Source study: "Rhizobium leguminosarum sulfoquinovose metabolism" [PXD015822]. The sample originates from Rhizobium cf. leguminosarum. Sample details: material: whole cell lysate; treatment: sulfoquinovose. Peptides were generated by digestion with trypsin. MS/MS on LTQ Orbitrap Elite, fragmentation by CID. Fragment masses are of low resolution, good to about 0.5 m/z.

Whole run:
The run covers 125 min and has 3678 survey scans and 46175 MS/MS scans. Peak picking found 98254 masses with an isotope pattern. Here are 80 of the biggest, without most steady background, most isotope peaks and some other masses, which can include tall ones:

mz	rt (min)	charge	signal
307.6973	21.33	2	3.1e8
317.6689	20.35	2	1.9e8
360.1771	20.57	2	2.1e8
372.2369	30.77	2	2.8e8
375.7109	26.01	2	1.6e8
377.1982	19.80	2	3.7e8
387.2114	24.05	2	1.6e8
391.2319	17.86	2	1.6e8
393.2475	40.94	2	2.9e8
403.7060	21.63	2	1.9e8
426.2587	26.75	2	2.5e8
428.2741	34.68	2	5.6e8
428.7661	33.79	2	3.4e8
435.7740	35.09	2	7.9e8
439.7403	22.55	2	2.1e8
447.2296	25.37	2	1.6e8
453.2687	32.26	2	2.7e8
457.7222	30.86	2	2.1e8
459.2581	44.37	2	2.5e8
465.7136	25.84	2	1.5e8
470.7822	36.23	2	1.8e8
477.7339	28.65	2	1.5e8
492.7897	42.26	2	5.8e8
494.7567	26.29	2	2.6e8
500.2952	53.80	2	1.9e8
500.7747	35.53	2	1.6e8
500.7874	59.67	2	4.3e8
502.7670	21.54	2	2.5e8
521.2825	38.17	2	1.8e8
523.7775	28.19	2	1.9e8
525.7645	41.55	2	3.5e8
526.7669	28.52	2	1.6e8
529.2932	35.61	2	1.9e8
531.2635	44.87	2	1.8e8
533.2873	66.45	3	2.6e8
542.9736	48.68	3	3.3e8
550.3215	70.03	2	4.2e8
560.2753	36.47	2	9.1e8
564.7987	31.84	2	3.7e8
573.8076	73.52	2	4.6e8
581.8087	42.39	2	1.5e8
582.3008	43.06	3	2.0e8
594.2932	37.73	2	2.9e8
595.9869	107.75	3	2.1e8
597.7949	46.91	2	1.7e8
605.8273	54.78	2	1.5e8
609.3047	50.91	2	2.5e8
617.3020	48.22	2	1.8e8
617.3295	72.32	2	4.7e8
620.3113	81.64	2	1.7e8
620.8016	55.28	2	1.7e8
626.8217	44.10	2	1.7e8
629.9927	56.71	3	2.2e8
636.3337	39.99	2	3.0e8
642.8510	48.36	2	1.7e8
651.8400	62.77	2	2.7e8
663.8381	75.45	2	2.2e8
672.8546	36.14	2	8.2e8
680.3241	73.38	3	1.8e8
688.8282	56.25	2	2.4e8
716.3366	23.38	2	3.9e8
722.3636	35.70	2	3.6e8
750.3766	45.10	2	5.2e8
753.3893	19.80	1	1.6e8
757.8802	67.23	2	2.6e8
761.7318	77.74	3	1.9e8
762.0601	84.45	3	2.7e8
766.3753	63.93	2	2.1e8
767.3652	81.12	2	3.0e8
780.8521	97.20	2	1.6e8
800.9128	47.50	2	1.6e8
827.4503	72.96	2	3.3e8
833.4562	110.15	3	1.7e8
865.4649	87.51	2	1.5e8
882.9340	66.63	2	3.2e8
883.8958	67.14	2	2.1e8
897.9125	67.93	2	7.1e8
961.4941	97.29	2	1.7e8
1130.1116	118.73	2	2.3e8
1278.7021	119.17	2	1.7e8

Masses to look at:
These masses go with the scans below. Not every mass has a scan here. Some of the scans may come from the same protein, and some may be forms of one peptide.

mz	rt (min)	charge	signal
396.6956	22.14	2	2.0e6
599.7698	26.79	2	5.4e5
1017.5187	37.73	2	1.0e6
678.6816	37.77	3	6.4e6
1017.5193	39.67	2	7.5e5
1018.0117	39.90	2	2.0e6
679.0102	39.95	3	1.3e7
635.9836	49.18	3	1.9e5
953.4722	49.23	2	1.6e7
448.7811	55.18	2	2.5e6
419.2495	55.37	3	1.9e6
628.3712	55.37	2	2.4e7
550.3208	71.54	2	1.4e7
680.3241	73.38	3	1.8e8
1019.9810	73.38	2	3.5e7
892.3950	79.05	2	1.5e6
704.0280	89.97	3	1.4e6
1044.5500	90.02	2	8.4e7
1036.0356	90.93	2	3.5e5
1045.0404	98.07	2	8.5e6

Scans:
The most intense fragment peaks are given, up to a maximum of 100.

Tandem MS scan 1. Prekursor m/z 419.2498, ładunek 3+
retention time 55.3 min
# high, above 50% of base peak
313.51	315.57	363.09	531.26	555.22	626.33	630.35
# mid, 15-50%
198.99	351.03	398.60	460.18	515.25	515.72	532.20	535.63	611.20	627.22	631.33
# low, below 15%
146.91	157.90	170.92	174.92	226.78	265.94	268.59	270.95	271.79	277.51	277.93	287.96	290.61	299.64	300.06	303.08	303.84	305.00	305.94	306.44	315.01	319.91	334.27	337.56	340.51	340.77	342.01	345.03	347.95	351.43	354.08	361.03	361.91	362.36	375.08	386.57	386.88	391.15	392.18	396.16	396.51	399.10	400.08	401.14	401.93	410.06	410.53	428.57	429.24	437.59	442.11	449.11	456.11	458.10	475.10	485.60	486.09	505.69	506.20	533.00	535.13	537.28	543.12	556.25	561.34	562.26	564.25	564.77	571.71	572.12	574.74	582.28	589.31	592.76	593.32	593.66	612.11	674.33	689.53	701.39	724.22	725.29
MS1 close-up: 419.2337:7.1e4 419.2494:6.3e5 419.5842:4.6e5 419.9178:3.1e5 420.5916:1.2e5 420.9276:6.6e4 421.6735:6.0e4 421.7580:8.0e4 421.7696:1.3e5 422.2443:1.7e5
Proposed peptide: RGIDLAVADVVK (prob. 0.98)
Ion assignments:
313.51,b6++
315.57,y6++
351.03,y7++
363.09,b7++
442.11,b4+
460.18,y4+
505.69,b10++
531.26,y5+
532.20,y5+ M+1
555.22,b5+ or b11++
626.33,b6+
627.22,b6+ M+1
630.35,y6+
631.33,y6+ M+1
701.39,y7+

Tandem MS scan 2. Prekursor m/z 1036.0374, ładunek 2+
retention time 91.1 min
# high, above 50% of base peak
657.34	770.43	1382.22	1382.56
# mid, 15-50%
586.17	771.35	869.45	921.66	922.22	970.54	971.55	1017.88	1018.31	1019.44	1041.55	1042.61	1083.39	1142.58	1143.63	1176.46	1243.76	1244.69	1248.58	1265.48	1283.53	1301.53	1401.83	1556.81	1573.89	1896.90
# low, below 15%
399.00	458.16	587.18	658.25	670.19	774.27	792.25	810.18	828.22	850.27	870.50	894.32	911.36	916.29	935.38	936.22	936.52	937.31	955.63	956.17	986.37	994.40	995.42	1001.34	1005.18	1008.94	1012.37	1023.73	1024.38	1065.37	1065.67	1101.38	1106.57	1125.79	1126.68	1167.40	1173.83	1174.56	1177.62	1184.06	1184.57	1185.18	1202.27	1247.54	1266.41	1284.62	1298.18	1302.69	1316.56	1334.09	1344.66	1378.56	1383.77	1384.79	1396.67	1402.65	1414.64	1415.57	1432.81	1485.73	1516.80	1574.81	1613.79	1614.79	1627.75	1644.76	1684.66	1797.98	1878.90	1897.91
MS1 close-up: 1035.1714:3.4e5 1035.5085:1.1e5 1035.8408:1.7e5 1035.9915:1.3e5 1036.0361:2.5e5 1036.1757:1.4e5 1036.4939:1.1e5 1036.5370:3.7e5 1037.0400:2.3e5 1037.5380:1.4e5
Proposed peptide: TN(-nh3)DIAGDGTTTATVLAQAIVR (prob. 0.55); or TN(-nh3)DLAGDGTTTATVLAQAIVR (prob. 0.15)
Ion assignments (first sequence):
458.16,y4+
586.17,y5+
657.34,y6+
658.25,y6+ M+1
670.19,b7+
770.43,y7+
771.35,y7+ M+1
810.18,b9-H2O+
828.22,b9+
869.45,y8+
870.50,y8+ M+1
911.36,b10-H2O+
970.54,y9+
971.55,y9+ M+1
1012.37,b11-H2O+
1041.55,y10+
1042.61,y10+ M+1
1083.39,b12-H2O+
1101.38,b12+
1142.58,y11+
1143.63,y11+ M+1
1174.56,a13+
1243.76,y12+
1283.53,b14-H2O+
1284.62,b14-H2O+ M+1
1301.53,b14+
1302.69,b14+ M+1
1344.66,y13+
1396.67,b15-H2O+
1401.83,y14+
1402.65,y14+ M+1
1414.64,b15+
1415.57,b15+ M+1
1485.73,b16+
1516.80,y15+
1556.81,y16-NH3+
1573.89,y16+
1574.81,y16+ M+1
1613.79,b17+
1614.79,b17+ M+1
1644.76,y17+
1684.66,b18+
1797.98,b19+
1878.90,b20-H2O+
1896.90,b20+
1897.91,b20+ M+1

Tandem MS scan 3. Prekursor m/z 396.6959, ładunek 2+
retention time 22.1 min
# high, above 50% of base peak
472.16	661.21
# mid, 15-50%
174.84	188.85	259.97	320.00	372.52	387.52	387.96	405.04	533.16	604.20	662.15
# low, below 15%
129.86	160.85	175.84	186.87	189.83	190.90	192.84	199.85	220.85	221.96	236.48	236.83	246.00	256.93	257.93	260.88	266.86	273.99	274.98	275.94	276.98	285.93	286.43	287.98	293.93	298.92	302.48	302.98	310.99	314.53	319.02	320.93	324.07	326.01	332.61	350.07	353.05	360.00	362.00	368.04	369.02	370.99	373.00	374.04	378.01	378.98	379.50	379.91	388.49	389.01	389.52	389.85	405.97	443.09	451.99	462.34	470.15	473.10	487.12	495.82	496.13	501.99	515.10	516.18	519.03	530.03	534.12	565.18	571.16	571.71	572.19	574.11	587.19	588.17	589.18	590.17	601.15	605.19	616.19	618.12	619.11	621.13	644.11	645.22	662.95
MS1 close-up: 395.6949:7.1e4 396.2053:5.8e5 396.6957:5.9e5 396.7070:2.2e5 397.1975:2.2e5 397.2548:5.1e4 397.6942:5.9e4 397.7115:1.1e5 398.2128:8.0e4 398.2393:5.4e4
Proposed peptide: MGAQMVR (prob. 0.99)
Ion assignments:
160.85,a2+
174.84,y1+
188.85,b2+
259.97,b3+
273.99,y2+
370.99,b4-NH3+
387.52,prec-H2O++
405.04,y3+
405.97,y3+ M+1
519.03,b5+
533.16,y4+
534.12,y4+ M+1
601.15,b6-NH3+
604.20,y5+
605.19,y5+ M+1
618.12,b6+
619.11,b6+ M+1
661.21,y6+
662.15,y6+ M+1

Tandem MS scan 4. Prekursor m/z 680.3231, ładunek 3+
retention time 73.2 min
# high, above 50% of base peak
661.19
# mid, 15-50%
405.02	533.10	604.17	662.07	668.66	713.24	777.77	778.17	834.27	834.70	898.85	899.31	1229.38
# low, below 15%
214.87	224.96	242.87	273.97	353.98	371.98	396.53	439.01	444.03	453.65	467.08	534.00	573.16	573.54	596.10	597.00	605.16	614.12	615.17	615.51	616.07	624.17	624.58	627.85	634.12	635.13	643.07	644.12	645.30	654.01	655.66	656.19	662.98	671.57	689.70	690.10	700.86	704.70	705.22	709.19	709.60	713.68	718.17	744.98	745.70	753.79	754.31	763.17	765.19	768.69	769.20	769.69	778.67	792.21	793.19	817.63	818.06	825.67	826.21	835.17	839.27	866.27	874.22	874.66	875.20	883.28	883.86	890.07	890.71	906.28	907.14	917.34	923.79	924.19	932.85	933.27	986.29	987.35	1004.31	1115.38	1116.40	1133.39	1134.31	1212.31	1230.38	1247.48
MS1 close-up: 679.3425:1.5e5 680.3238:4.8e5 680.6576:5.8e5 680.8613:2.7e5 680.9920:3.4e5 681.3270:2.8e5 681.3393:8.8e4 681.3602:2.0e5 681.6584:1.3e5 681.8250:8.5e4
Relative to scan 3, this peptide measures about 1246.57 Da heavier. Recurring here: that scan's y2+, y3+, y4+, y5+ and y6+.
Proposed peptide: EIELEDKFENMGAQMVR (prob. 0.99)
Ion assignments:
224.96,b2-H2O+
273.97,y2+
353.98,b3-H2O+
371.98,b3+
405.02,y3+
453.65,y8++
467.08,b4-H2O+
533.10,y4+
534.00,y4+ M+1
596.10,b5-H2O+
597.00,b5-H2O+ M+1
604.17,y5+
605.16,y5+ M+1
614.12,b5+
615.17,b10-H2O++
624.17,b10++
655.66,y11++
661.19,y6+
662.07,y6+ M+1
689.70,b11++
709.19,b12-H2O++
713.24,y12++
718.17,b12++
753.79,b13++
769.20,y13-NH3++ or y13-H2O++
777.77,y13++
792.21,y7+
793.19,y7+ M+1
834.27,y14++
839.27,b7-H2O+
883.28,b15++
899.31,y15++
906.28,y8+
907.14,y8+ M+1
932.85,b16++
1004.31,b8+
1115.38,b9-H2O+
1133.39,b9+
1134.31,b9+ M+1
1229.38,b10-H2O+
1230.38,b10-H2O+ M+1
1247.48,b10+

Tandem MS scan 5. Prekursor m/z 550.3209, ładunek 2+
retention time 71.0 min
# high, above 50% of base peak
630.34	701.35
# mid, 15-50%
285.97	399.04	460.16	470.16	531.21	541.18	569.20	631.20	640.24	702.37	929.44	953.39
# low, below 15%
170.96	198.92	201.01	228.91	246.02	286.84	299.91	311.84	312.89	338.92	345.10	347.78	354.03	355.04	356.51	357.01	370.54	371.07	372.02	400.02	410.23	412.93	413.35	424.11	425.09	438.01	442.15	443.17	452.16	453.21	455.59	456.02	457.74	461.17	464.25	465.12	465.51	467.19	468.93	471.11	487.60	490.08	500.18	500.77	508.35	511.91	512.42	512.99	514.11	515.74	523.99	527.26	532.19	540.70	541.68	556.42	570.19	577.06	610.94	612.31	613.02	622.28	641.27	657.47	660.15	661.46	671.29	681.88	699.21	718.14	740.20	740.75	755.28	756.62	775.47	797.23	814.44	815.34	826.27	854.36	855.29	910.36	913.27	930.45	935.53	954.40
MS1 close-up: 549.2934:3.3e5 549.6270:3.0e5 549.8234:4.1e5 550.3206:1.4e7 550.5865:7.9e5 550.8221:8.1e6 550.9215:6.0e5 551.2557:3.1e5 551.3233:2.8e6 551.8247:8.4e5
Against scan 1, the neutral mass is about 156.10 Da lighter. Shared peaks include scan 1's y4+, y5+, y6+ and y7+. Moved by the same mass: that scan's b4+ to 285.97 (b3+ here), b6+ to 470.16 (b5+ here).
Proposed peptide: GIDLAVADVVK (prob. 0.99)
Ion assignments:
170.96,b2+
246.02,y2+
285.97,b3+
345.10,y3+
371.07,a4+
399.04,b4+
400.02,b4+ M+1
442.15,y4-H2O+ or a5+
452.16,b5-H2O+
453.21,b5-H2O+ M+1
460.16,y4+
461.17,y4+ M+1
470.16,b5+
471.11,b5+ M+1
514.11,y5-NH3+
531.21,y5+
532.19,y5+ M+1
541.18,prec-H2O++
569.20,b6+
570.19,b6+ M+1
630.34,y6+
631.20,y6+ M+1
640.24,b7+
641.27,b7+ M+1
701.35,y7+
702.37,y7+ M+1
814.44,y8+
815.34,y8+ M+1
854.36,b9+
855.29,b9+ M+1
929.44,y9+
930.45,y9+ M+1
953.39,b10+
954.40,b10+ M+1

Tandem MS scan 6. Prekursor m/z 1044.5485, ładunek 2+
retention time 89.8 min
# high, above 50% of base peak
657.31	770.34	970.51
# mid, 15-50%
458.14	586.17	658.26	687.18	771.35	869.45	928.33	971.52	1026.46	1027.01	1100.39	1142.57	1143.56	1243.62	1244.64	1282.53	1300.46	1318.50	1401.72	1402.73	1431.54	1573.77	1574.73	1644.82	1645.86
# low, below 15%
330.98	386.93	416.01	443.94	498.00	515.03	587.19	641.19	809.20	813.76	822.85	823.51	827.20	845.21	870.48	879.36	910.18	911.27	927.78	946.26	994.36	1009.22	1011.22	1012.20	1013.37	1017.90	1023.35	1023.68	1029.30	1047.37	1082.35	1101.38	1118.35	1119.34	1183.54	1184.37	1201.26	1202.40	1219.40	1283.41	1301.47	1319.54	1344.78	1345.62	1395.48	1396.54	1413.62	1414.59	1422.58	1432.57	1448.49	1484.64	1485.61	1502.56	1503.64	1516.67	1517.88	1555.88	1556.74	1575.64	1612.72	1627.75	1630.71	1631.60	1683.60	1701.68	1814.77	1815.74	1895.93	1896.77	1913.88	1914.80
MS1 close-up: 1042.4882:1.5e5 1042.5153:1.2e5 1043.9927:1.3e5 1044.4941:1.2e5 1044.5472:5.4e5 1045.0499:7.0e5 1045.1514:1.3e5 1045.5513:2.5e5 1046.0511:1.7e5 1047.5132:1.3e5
Proposed peptide: TNDIAGDGTTTATVLAQAIVR (prob. 0.65); or TNDLAGDGTTTATVLAQAIVR (prob. 0.30)
Ion assignments (first sequence):
330.98,b3+
416.01,a4+
458.14,y4+
498.00,b5-NH3+
515.03,b5+
586.17,y5+
587.19,y5+ M+1
657.31,y6+
658.26,y6+ M+1
687.18,b7+
770.34,y7+
771.35,y7+ M+1
822.85,y17++
827.20,b9-H2O+
845.21,b9+
869.45,y8+
870.48,y8+ M+1
879.36,y18++
928.33,b10-H2O+
946.26,b10+
970.51,y9+
971.52,y9+ M+1
1023.68,y10-H2O+
1029.30,b11-H2O+
1047.37,b11+
1100.39,b12-H2O+
1118.35,b12+
1142.57,y11+
1143.56,y11+ M+1
1219.40,b13+
1243.62,y12+
1244.64,y12+ M+1
1300.46,b14-H2O+
1318.50,b14+
1319.54,b14+ M+1
1344.78,y13+
1345.62,y13+ M+1
1401.72,y14+
1402.73,y14+ M+1
1413.62,b15-H2O+
1431.54,b15+
1432.57,b15+ M+1
1484.64,b16-H2O+
1485.61,b16-NH3+
1502.56,b16+
1516.67,y15+
1573.77,y16+
1574.73,y16+ M+1
1612.72,b17-H2O+
1627.75,y17-NH3+
1630.71,b17+
1631.60,b17+ M+1
1644.82,y17+
1645.86,y17+ M+1
1683.60,b18-H2O+
1701.68,b18+
1814.77,b19+
1815.74,b19+ M+1
1895.93,b20-H2O+
1896.77,b20-H2O+ M+1
1913.88,b20+
1914.80,b20+ M+1

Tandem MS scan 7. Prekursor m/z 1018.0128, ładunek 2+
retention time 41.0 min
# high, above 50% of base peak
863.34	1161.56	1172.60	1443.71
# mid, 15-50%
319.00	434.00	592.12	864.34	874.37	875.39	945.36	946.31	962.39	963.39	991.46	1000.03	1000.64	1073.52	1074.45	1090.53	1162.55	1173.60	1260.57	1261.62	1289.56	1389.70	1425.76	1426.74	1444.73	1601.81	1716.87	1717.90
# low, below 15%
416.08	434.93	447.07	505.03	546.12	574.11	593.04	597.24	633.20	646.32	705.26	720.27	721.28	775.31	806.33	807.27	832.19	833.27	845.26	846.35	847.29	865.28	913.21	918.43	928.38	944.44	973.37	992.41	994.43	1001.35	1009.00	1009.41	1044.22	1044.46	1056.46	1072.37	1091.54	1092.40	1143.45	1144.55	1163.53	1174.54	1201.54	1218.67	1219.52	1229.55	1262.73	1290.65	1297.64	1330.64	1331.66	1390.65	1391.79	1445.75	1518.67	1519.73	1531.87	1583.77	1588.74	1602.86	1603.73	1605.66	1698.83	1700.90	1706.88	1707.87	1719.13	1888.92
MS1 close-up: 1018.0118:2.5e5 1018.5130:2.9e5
Proposed peptide: KISTSEEVAQVGTISAN(deam)GDK (prob. 0.99)
Ion assignments:
319.00,y3+
416.08,y4-H2O+
434.00,y4+
434.93,y4+ M+1
505.03,y5+
574.11,y6-H2O+
592.12,y6+
593.04,y6+ M+1
646.32,b6+
705.26,y7+
775.31,b7+
806.33,y8+
807.27,y8+ M+1
846.35,a8+ or y9-NH3+
863.34,y9+
864.34,y9+ M+1
874.37,b8+
875.39,b8+ M+1
928.38,b9-NH3+
944.44,y10-H2O+
945.36,b9+
946.31,b9+ M+1
962.39,y10+
963.39,y10+ M+1
1009.00,prec-H2O++
1056.46,b10-NH3+
1072.37,y11-H2O+
1073.52,b10+
1074.45,b10+ M+1
1090.53,y11+
1091.54,y11+ M+1
1161.56,y12+
1162.55,y12+ M+1
1172.60,b11+
1173.60,b11+ M+1
1201.54,a12+
1229.55,b12+
1260.57,y13+
1261.62,y13+ M+1
1330.64,b13+
1331.66,b13+ M+1
1389.70,y14+
1390.65,y14+ M+1
1425.76,b14-H2O+
1426.74,b14-NH3+
1443.71,b14+
1444.73,b14+ M+1
1518.67,y15+
1519.73,y15+ M+1
1583.77,b16-H2O+
1601.81,b16+
1602.86,b16+ M+1
1605.66,y16+
1698.83,b17-H2O+
1706.88,y17+
1707.87,y17+ M+1
1716.87,b17+
1717.90,b17+ M+1

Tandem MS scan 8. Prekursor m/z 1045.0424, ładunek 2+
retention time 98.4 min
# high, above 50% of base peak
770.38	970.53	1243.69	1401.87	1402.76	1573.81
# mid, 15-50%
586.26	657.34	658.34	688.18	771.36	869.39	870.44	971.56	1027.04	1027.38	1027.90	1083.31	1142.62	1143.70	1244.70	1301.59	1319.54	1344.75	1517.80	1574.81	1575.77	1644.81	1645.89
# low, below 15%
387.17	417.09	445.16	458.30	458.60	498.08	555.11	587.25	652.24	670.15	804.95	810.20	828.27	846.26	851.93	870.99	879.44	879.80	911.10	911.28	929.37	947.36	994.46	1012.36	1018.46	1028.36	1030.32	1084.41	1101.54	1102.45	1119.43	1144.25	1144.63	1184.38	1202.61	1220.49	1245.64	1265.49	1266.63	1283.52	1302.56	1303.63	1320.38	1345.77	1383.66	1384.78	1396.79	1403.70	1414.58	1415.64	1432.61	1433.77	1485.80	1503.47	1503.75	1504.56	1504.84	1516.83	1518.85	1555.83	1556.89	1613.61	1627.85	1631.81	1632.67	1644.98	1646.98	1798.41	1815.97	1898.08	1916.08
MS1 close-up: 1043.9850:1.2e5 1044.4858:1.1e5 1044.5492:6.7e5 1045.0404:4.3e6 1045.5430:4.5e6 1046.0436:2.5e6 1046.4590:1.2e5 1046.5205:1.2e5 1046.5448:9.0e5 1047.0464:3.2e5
Proposed peptide: TN(deam)DIAGDGTTTATVLAQAIVR (prob. 0.75); or TN(deam)DLAGDGTTTATVLAQAIVR (prob. 0.20)
Ion assignments (first sequence):
387.17,y3+
417.09,a4+
445.16,b4+
458.30,y4+
498.08,b5-H2O+
555.11,b6-H2O+
586.26,y5+
587.25,y5+ M+1
657.34,y6+
658.34,y6+ M+1
670.15,b7-H2O+
688.18,b7+
770.38,y7+
771.36,y7+ M+1
828.27,b9-H2O+
846.26,b9+
869.39,y8+
879.44,y18++
929.37,b10-H2O+
947.36,b10+
970.53,y9+
971.56,y9+ M+1
994.46,y20++
1030.32,b11-H2O+
1101.54,b12-H2O+
1119.43,b12+
1142.62,y11+
1143.70,y11+ M+1
1220.49,b13+
1243.69,y12+
1244.70,y12+ M+1
1301.59,b14-H2O+
1319.54,b14+
1320.38,b14+ M+1
1344.75,y13+
1345.77,y13+ M+1
1401.87,y14+
1402.76,y14+ M+1
1414.58,b15-H2O+
1415.64,b15-NH3+
1432.61,b15+
1433.77,b15+ M+1
1503.75,b16+
1504.56,b16+ M+1
1516.83,y15+
1573.81,y16+
1574.81,y16+ M+1
1613.61,b17-H2O+
1627.85,y17-NH3+
1631.81,b17+
1644.81,y17+
1815.97,b19+

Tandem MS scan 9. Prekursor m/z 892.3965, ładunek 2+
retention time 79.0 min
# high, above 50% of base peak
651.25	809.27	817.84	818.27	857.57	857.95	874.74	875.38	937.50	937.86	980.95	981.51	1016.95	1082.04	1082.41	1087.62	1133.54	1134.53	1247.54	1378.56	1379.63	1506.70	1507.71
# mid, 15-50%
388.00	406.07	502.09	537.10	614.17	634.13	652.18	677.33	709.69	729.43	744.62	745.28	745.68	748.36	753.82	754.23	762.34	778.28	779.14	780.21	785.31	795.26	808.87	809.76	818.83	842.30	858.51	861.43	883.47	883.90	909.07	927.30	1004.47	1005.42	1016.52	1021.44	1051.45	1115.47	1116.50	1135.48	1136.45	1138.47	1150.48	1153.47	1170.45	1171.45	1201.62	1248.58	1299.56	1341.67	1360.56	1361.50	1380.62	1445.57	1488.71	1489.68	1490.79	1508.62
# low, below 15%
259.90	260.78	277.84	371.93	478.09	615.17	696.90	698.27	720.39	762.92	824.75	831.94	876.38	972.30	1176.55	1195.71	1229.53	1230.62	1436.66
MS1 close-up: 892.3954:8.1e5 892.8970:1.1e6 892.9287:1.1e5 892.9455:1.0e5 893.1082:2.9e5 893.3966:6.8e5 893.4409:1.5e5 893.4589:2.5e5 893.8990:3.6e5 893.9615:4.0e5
Compared with scan 4, the neutral mass is about 255.17 Da lighter. The peaks in common include that scan's b5+, b8+, b9+ and b10+. Shifted by that mass: scan 4's y6+ to 406.07 (y4+ here), y7+ to 537.10 (y5+ here), y8+ to 651.25 (y6+ here).
Proposed peptide: EIELEDKFENMGAQM (prob. 0.99)
Ion assignments:
406.07,y4+
537.10,y5+
614.17,b5+
651.25,y6+
652.18,y6+ M+1
729.43,b6+
780.21,y7+
817.84,b14++
857.57,b7+
883.47,prec-H2O++
927.30,y8+
1004.47,b8+
1005.42,b8+ M+1
1115.47,b9-H2O+
1133.54,b9+
1134.53,b9+ M+1
1153.47,y10-NH3+
1170.45,y10+
1171.45,y10+ M+1
1229.53,b10-H2O+
1230.62,b10-H2O+ M+1
1247.54,b10+
1248.58,b10+ M+1
1299.56,y11+
1360.56,b11-H2O+
1361.50,b11-NH3+
1378.56,b11+
1379.63,b11+ M+1
1488.71,b13-H2O+
1489.68,b13-NH3+
1490.79,b13-NH3+ M+1
1506.70,b13+
1507.71,b13+ M+1

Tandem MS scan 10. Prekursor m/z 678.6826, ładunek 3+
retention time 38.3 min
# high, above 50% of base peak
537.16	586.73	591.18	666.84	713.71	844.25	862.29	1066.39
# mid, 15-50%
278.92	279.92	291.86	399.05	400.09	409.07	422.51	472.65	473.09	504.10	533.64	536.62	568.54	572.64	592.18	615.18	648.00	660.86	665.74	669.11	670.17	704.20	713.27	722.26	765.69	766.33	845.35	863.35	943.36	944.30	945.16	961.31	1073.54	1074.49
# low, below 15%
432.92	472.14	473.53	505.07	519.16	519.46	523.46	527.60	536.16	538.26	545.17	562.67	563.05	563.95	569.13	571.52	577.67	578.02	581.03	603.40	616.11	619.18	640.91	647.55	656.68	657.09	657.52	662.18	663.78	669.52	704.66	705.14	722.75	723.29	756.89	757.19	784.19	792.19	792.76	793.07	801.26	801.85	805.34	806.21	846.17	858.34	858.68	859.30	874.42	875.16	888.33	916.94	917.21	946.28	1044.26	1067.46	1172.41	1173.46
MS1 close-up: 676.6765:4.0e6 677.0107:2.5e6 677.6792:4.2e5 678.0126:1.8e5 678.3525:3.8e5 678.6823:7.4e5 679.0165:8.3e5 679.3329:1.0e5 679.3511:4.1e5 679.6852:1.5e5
Proposed peptide: KISTSEEVAQVGTISANGDK (prob. 0.99)
Ion assignments:
504.10,y5+
505.07,y5+ M+1
536.16,y11-H2O++
537.16,b10++
545.17,y11++
586.73,b11++
591.18,y6+
592.18,y6+ M+1
615.18,b12++
665.74,b13++
704.20,y7+
713.27,b14-H2O++
722.26,b14++
765.69,b15++
801.26,b16++
805.34,y8+
844.25,y9-H2O+ or y17-H2O++
858.34,b17++
862.29,y9+
863.35,y9+ M+1
874.42,b8+
961.31,y10+
1172.41,b11+
1173.46,b11+ M+1

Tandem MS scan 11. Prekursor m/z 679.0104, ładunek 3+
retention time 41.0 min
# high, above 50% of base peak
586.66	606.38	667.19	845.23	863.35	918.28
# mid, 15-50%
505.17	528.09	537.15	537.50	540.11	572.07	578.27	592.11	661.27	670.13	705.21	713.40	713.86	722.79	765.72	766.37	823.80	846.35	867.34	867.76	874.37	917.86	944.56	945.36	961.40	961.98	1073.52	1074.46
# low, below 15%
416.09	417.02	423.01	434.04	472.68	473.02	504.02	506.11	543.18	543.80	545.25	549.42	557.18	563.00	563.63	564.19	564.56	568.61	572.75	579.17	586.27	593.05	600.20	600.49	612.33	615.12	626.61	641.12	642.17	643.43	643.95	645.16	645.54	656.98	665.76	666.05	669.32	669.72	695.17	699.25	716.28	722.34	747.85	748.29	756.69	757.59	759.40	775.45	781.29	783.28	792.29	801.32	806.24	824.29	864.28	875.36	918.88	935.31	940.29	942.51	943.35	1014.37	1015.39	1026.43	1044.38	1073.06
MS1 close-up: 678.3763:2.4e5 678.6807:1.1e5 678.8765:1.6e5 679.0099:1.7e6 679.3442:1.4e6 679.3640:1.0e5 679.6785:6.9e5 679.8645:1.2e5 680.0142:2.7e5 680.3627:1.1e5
Same neutral mass as scan 7, at another charge and at about the same time. The peaks in common include scan 7's b9+, b10+, y4+, y5+, y6+, y7+, y8+ and y9+.
Proposed peptide: KISTSEEVAQVGTISAN(deam)GDK (prob. 0.90)
Ion assignments:
416.09,y4-H2O+
434.04,y4+
505.17,y5+
506.11,y5+ M+1
586.66,b11++
592.11,y6+
593.05,y6+ M+1
606.38,b12-H2O++
666.05,b13++
695.17,y14++
705.21,y7+
722.34,b14++
765.72,b15++
801.32,b16++
806.24,y8+
863.35,y9+
864.28,y9+ M+1
874.37,b8+
945.36,b9+
1073.52,b10+
1074.46,b10+ M+1

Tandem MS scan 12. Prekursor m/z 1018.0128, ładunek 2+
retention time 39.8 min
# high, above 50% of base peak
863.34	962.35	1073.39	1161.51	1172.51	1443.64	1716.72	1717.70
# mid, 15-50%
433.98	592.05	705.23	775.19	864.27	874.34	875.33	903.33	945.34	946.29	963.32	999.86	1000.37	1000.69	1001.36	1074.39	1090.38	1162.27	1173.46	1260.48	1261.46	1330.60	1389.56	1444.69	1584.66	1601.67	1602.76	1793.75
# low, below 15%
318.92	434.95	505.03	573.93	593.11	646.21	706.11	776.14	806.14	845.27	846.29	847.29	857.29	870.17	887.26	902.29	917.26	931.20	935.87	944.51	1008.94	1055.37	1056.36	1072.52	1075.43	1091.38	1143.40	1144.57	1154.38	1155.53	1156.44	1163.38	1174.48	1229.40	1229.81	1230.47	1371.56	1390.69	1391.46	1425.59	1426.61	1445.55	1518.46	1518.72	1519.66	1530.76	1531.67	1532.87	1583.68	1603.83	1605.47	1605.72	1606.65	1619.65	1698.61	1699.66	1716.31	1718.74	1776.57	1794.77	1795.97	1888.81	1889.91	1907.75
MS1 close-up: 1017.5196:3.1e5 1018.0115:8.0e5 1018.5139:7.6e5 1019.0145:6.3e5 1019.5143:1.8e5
The same precursor as scan 7. Shared peaks include scan 7's y9+, y10+, y11+, y12+, y13+, y14+, y15+ and y16+.
Proposed peptide: KISTSEEVAQVGTISAN(deam)GDK (prob. 0.98)
Ion assignments:
318.92,y3+
433.98,y4+
434.95,y4+ M+1
505.03,y5+
592.05,y6+
593.11,y6+ M+1
646.21,b6+
705.23,y7+
706.11,y7+ M+1
775.19,b7+
776.14,b7+ M+1
806.14,y8+
845.27,y9-H2O+
857.29,b8-NH3+
863.34,y9+
864.27,y9+ M+1
874.34,b8+
875.33,b8+ M+1
917.26,a9+
945.34,b9+
946.29,b9+ M+1
962.35,y10+
963.32,y10+ M+1
1008.94,prec-H2O++
1055.37,b10-H2O+
1073.39,b10+
1074.39,b10+ M+1
1090.38,y11+
1091.38,y11+ M+1
1143.40,y12-H2O+
1144.57,y12-H2O+ M+1
1154.38,b11-H2O+
1155.53,b11-H2O+ M+1
1161.51,y12+
1172.51,b11+
1173.46,b11+ M+1
1229.40,b12+
1260.48,y13+
1261.46,y13+ M+1
1330.60,b13+
1371.56,y14-H2O+
1389.56,y14+
1390.69,y14+ M+1
1425.59,b14-H2O+
1443.64,b14+
1444.69,b14+ M+1
1518.46,y15+
1530.76,b15+
1531.67,b15+ M+1
1583.68,b16-H2O+
1584.66,b16-NH3+
1601.67,b16+
1602.76,b16+ M+1
1605.47,y16+
1698.61,b17-H2O+
1699.66,b17-NH3+
1716.72,b17+
1717.70,b17+ M+1
1793.75,y18+
1794.77,y18+ M+1
1888.81,b19+
1889.91,b19+ M+1

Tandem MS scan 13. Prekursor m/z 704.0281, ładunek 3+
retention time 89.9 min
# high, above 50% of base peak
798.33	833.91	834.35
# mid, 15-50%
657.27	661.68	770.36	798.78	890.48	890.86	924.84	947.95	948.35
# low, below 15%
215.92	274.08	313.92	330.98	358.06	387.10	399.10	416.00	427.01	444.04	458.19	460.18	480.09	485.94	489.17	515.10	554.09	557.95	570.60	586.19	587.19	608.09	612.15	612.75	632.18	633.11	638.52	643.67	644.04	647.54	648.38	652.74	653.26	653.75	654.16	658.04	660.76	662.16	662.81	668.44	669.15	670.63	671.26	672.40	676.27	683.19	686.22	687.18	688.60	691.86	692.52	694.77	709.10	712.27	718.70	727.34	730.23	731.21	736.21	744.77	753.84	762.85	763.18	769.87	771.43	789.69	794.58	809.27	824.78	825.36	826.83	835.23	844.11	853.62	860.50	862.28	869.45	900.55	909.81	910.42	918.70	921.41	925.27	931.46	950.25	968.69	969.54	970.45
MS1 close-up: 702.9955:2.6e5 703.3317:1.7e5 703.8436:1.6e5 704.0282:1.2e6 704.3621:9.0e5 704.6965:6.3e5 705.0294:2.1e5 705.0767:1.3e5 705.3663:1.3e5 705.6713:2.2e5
Proposed peptide: no peptide assigned

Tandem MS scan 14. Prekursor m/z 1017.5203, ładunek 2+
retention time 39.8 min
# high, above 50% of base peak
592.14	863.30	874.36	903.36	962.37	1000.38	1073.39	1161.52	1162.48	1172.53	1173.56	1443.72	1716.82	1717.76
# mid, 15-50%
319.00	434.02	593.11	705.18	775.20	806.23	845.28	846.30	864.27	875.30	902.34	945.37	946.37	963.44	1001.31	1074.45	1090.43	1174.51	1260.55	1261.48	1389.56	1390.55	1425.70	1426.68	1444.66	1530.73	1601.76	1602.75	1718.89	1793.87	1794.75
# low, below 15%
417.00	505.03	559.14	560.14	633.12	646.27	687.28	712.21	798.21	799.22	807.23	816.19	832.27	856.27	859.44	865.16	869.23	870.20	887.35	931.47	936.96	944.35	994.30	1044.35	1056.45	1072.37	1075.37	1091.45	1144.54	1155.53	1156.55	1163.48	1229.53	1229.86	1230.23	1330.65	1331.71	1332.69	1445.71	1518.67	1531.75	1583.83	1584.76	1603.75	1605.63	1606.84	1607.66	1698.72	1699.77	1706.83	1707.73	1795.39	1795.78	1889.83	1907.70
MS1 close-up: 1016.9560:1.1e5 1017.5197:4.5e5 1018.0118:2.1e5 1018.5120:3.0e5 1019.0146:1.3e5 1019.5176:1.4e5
Relative to scan 11, this peptide measures about 0.98 Da lighter. The peaks in common include that scan's b8+, b9+ and b10+.
Proposed peptide: KISTSEEVAQVGTISANGDK (prob. 0.99)
Ion assignments:
319.00,y3+
646.27,b6+
687.28,y7-NH3+
775.20,b7+
846.30,a8+
856.27,b8-H2O+
874.36,b8+
875.30,b8+ M+1
945.37,b9+
946.37,b9+ M+1
1056.45,b10-NH3+
1073.39,b10+
1074.45,b10+ M+1
1144.54,a11+
1155.53,b11-NH3+
1156.55,b11-NH3+ M+1
1172.53,b11+
1173.56,b11+ M+1
1229.53,b12+
1330.65,b13+
1331.71,b13+ M+1
1425.70,b14-H2O+
1426.68,b14-NH3+
1443.72,b14+
1444.66,b14+ M+1
1530.73,b15+
1531.75,b15+ M+1
1583.83,b16-H2O+
1601.76,b16+
1602.75,b16+ M+1
1698.72,b17-NH3+

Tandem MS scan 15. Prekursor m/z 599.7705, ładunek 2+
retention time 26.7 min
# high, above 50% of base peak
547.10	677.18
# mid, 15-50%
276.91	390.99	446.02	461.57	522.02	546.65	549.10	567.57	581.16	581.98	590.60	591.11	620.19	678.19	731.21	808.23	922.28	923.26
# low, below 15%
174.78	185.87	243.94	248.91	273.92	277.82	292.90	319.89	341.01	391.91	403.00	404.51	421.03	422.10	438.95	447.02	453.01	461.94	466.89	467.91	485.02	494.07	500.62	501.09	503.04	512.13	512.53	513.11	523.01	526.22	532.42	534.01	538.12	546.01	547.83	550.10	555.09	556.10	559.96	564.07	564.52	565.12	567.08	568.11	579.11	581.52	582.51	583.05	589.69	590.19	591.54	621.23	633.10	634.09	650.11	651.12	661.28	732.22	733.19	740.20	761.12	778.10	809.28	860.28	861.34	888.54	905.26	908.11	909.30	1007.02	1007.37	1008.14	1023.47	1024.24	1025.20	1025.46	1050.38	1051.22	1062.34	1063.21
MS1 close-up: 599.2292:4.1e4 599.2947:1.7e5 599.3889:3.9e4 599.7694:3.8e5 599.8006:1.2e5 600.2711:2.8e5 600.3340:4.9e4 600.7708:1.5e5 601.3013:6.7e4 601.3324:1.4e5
Proposed peptide: FENMGAQM(ox)VR (prob. 0.99)
Ion assignments:
248.91,a2+
276.91,b2+
390.99,b3+
391.91,b3+ M+1
421.03,y3+
422.10,y3+ M+1
461.57,y8++
494.07,a4+
522.02,b4+
523.01,b4+ M+1
549.10,y4+
550.10,y4+ M+1
579.11,b5+
590.60,prec-H2O++
620.19,y5+
621.23,y5+ M+1
633.10,b6-NH3+
634.09,b6-NH3+ M+1
650.11,b6+
651.12,b6+ M+1
677.18,y6+
678.19,y6+ M+1
761.12,b7-NH3+
778.10,b7+
808.23,y7+
809.28,y7+ M+1
905.26,y8-NH3+
908.11,b8-NH3+
922.28,y8+
923.26,y8+ M+1
1024.24,b9+
1025.20,b9+ M+1
1051.22,y9+

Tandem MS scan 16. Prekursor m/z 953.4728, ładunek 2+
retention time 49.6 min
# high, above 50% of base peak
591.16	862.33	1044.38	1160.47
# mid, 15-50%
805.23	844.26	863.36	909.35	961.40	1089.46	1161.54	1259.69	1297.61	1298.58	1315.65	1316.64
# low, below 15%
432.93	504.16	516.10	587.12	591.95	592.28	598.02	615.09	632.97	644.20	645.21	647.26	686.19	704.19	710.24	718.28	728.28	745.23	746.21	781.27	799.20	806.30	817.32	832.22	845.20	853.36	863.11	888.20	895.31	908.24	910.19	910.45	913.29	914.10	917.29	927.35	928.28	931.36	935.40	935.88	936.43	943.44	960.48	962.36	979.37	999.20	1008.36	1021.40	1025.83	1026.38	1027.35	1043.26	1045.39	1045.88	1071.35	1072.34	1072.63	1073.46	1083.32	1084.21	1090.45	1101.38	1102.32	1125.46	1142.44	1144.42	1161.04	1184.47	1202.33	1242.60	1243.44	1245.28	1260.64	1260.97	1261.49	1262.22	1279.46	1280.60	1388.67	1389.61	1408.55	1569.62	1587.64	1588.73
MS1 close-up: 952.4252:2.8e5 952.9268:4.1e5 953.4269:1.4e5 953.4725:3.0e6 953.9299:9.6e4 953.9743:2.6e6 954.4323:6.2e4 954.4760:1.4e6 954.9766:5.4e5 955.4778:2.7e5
Against scan 10, the neutral mass is about 128.09 Da lighter. Recurring here: scan 10's y5+, y6+, y7+, y8+, y9+ and y10+. Moved by the same mass: scan 10's b8+ to 746.21 (b7+ here), b11+ to 1044.38 (b10+ here).
Proposed peptide: ISTSEEVAQVGTISANGDK (prob. 0.99)
Ion assignments:
504.16,y5+
591.16,y6+
647.26,b6+
704.19,y7+
718.28,a7+
728.28,b7-H2O+
746.21,b7+
799.20,b8-H2O+
805.23,y8+
806.30,y8+ M+1
817.32,b8+
844.26,y9-H2O+ or y17-H2O++
862.33,y9+
927.35,b9-H2O+
943.44,y10-H2O+
961.40,y10+
962.36,y10+ M+1
1026.38,b10-H2O+
1044.38,b10+
1045.39,b10+ M+1
1072.34,y11-NH3+
1089.46,y11+
1090.45,y11+ M+1
1101.38,b11+
1102.32,b11+ M+1
1142.44,y12-H2O+
1160.47,y12+
1184.47,b12-H2O+
1242.60,y13-NH3+
1259.69,y13+
1260.64,y13+ M+1
1297.61,b13-H2O+
1315.65,b13+
1316.64,b13+ M+1
1388.67,y14+
1389.61,y14+ M+1
1569.62,b16-H2O+

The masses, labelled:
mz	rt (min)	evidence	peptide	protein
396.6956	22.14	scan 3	MGAQMVR	groEL (or a close relative)
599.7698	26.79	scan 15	FENMGAQM(ox)VR	groEL (or a close relative)
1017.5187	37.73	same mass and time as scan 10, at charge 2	KISTSEEVAQVGTISANGDK	groEL
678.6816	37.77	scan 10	KISTSEEVAQVGTISANGDK	groEL
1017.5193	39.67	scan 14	KISTSEEVAQVGTISANGDK	groEL
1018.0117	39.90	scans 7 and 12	KISTSEEVAQVGTISAN(deam)GDK	groEL
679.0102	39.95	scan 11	KISTSEEVAQVGTISAN(deam)GDK	groEL
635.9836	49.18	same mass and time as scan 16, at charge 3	ISTSEEVAQVGTISANGDK	groEL
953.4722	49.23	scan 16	ISTSEEVAQVGTISANGDK	groEL
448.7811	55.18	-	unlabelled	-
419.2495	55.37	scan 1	RGIDLAVADVVK	groEL
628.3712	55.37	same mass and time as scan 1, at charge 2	RGIDLAVADVVK	groEL
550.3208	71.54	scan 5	GIDLAVADVVK	groEL
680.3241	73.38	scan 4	EIELEDKFENMGAQMVR	groEL (or a close relative)
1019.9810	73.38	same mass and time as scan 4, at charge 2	EIELEDKFENMGAQMVR	groEL (or a close relative)
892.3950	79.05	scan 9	EIELEDKFENMGAQM	groEL (or a close relative)
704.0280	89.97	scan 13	unlabelled	-
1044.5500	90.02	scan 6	TNDIAGDGTTTATVLAQAIVR (I or L uncertain)	groEL
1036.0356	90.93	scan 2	TN(-nh3)DIAGDGTTTATVLAQAIVR (uncertain)	groEL, if the peptide is right
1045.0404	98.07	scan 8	TN(deam)DIAGDGTTTATVLAQAIVR (I or L uncertain)	groEL

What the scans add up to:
- Scans 1, 3, 4, 5, 6, 7, 8, 9, 10, 11, 12, 14, 15 and 16: 9 peptides of Chaperonin GroEL (groEL, B5ZRD6, Rhizobium leguminosarum). These scans cover residues 59-75, 81-101, 118-129 and 137-156 of its 547 residues. 4 of the peptides could also come from a close relative. Scan 2 may belong here too.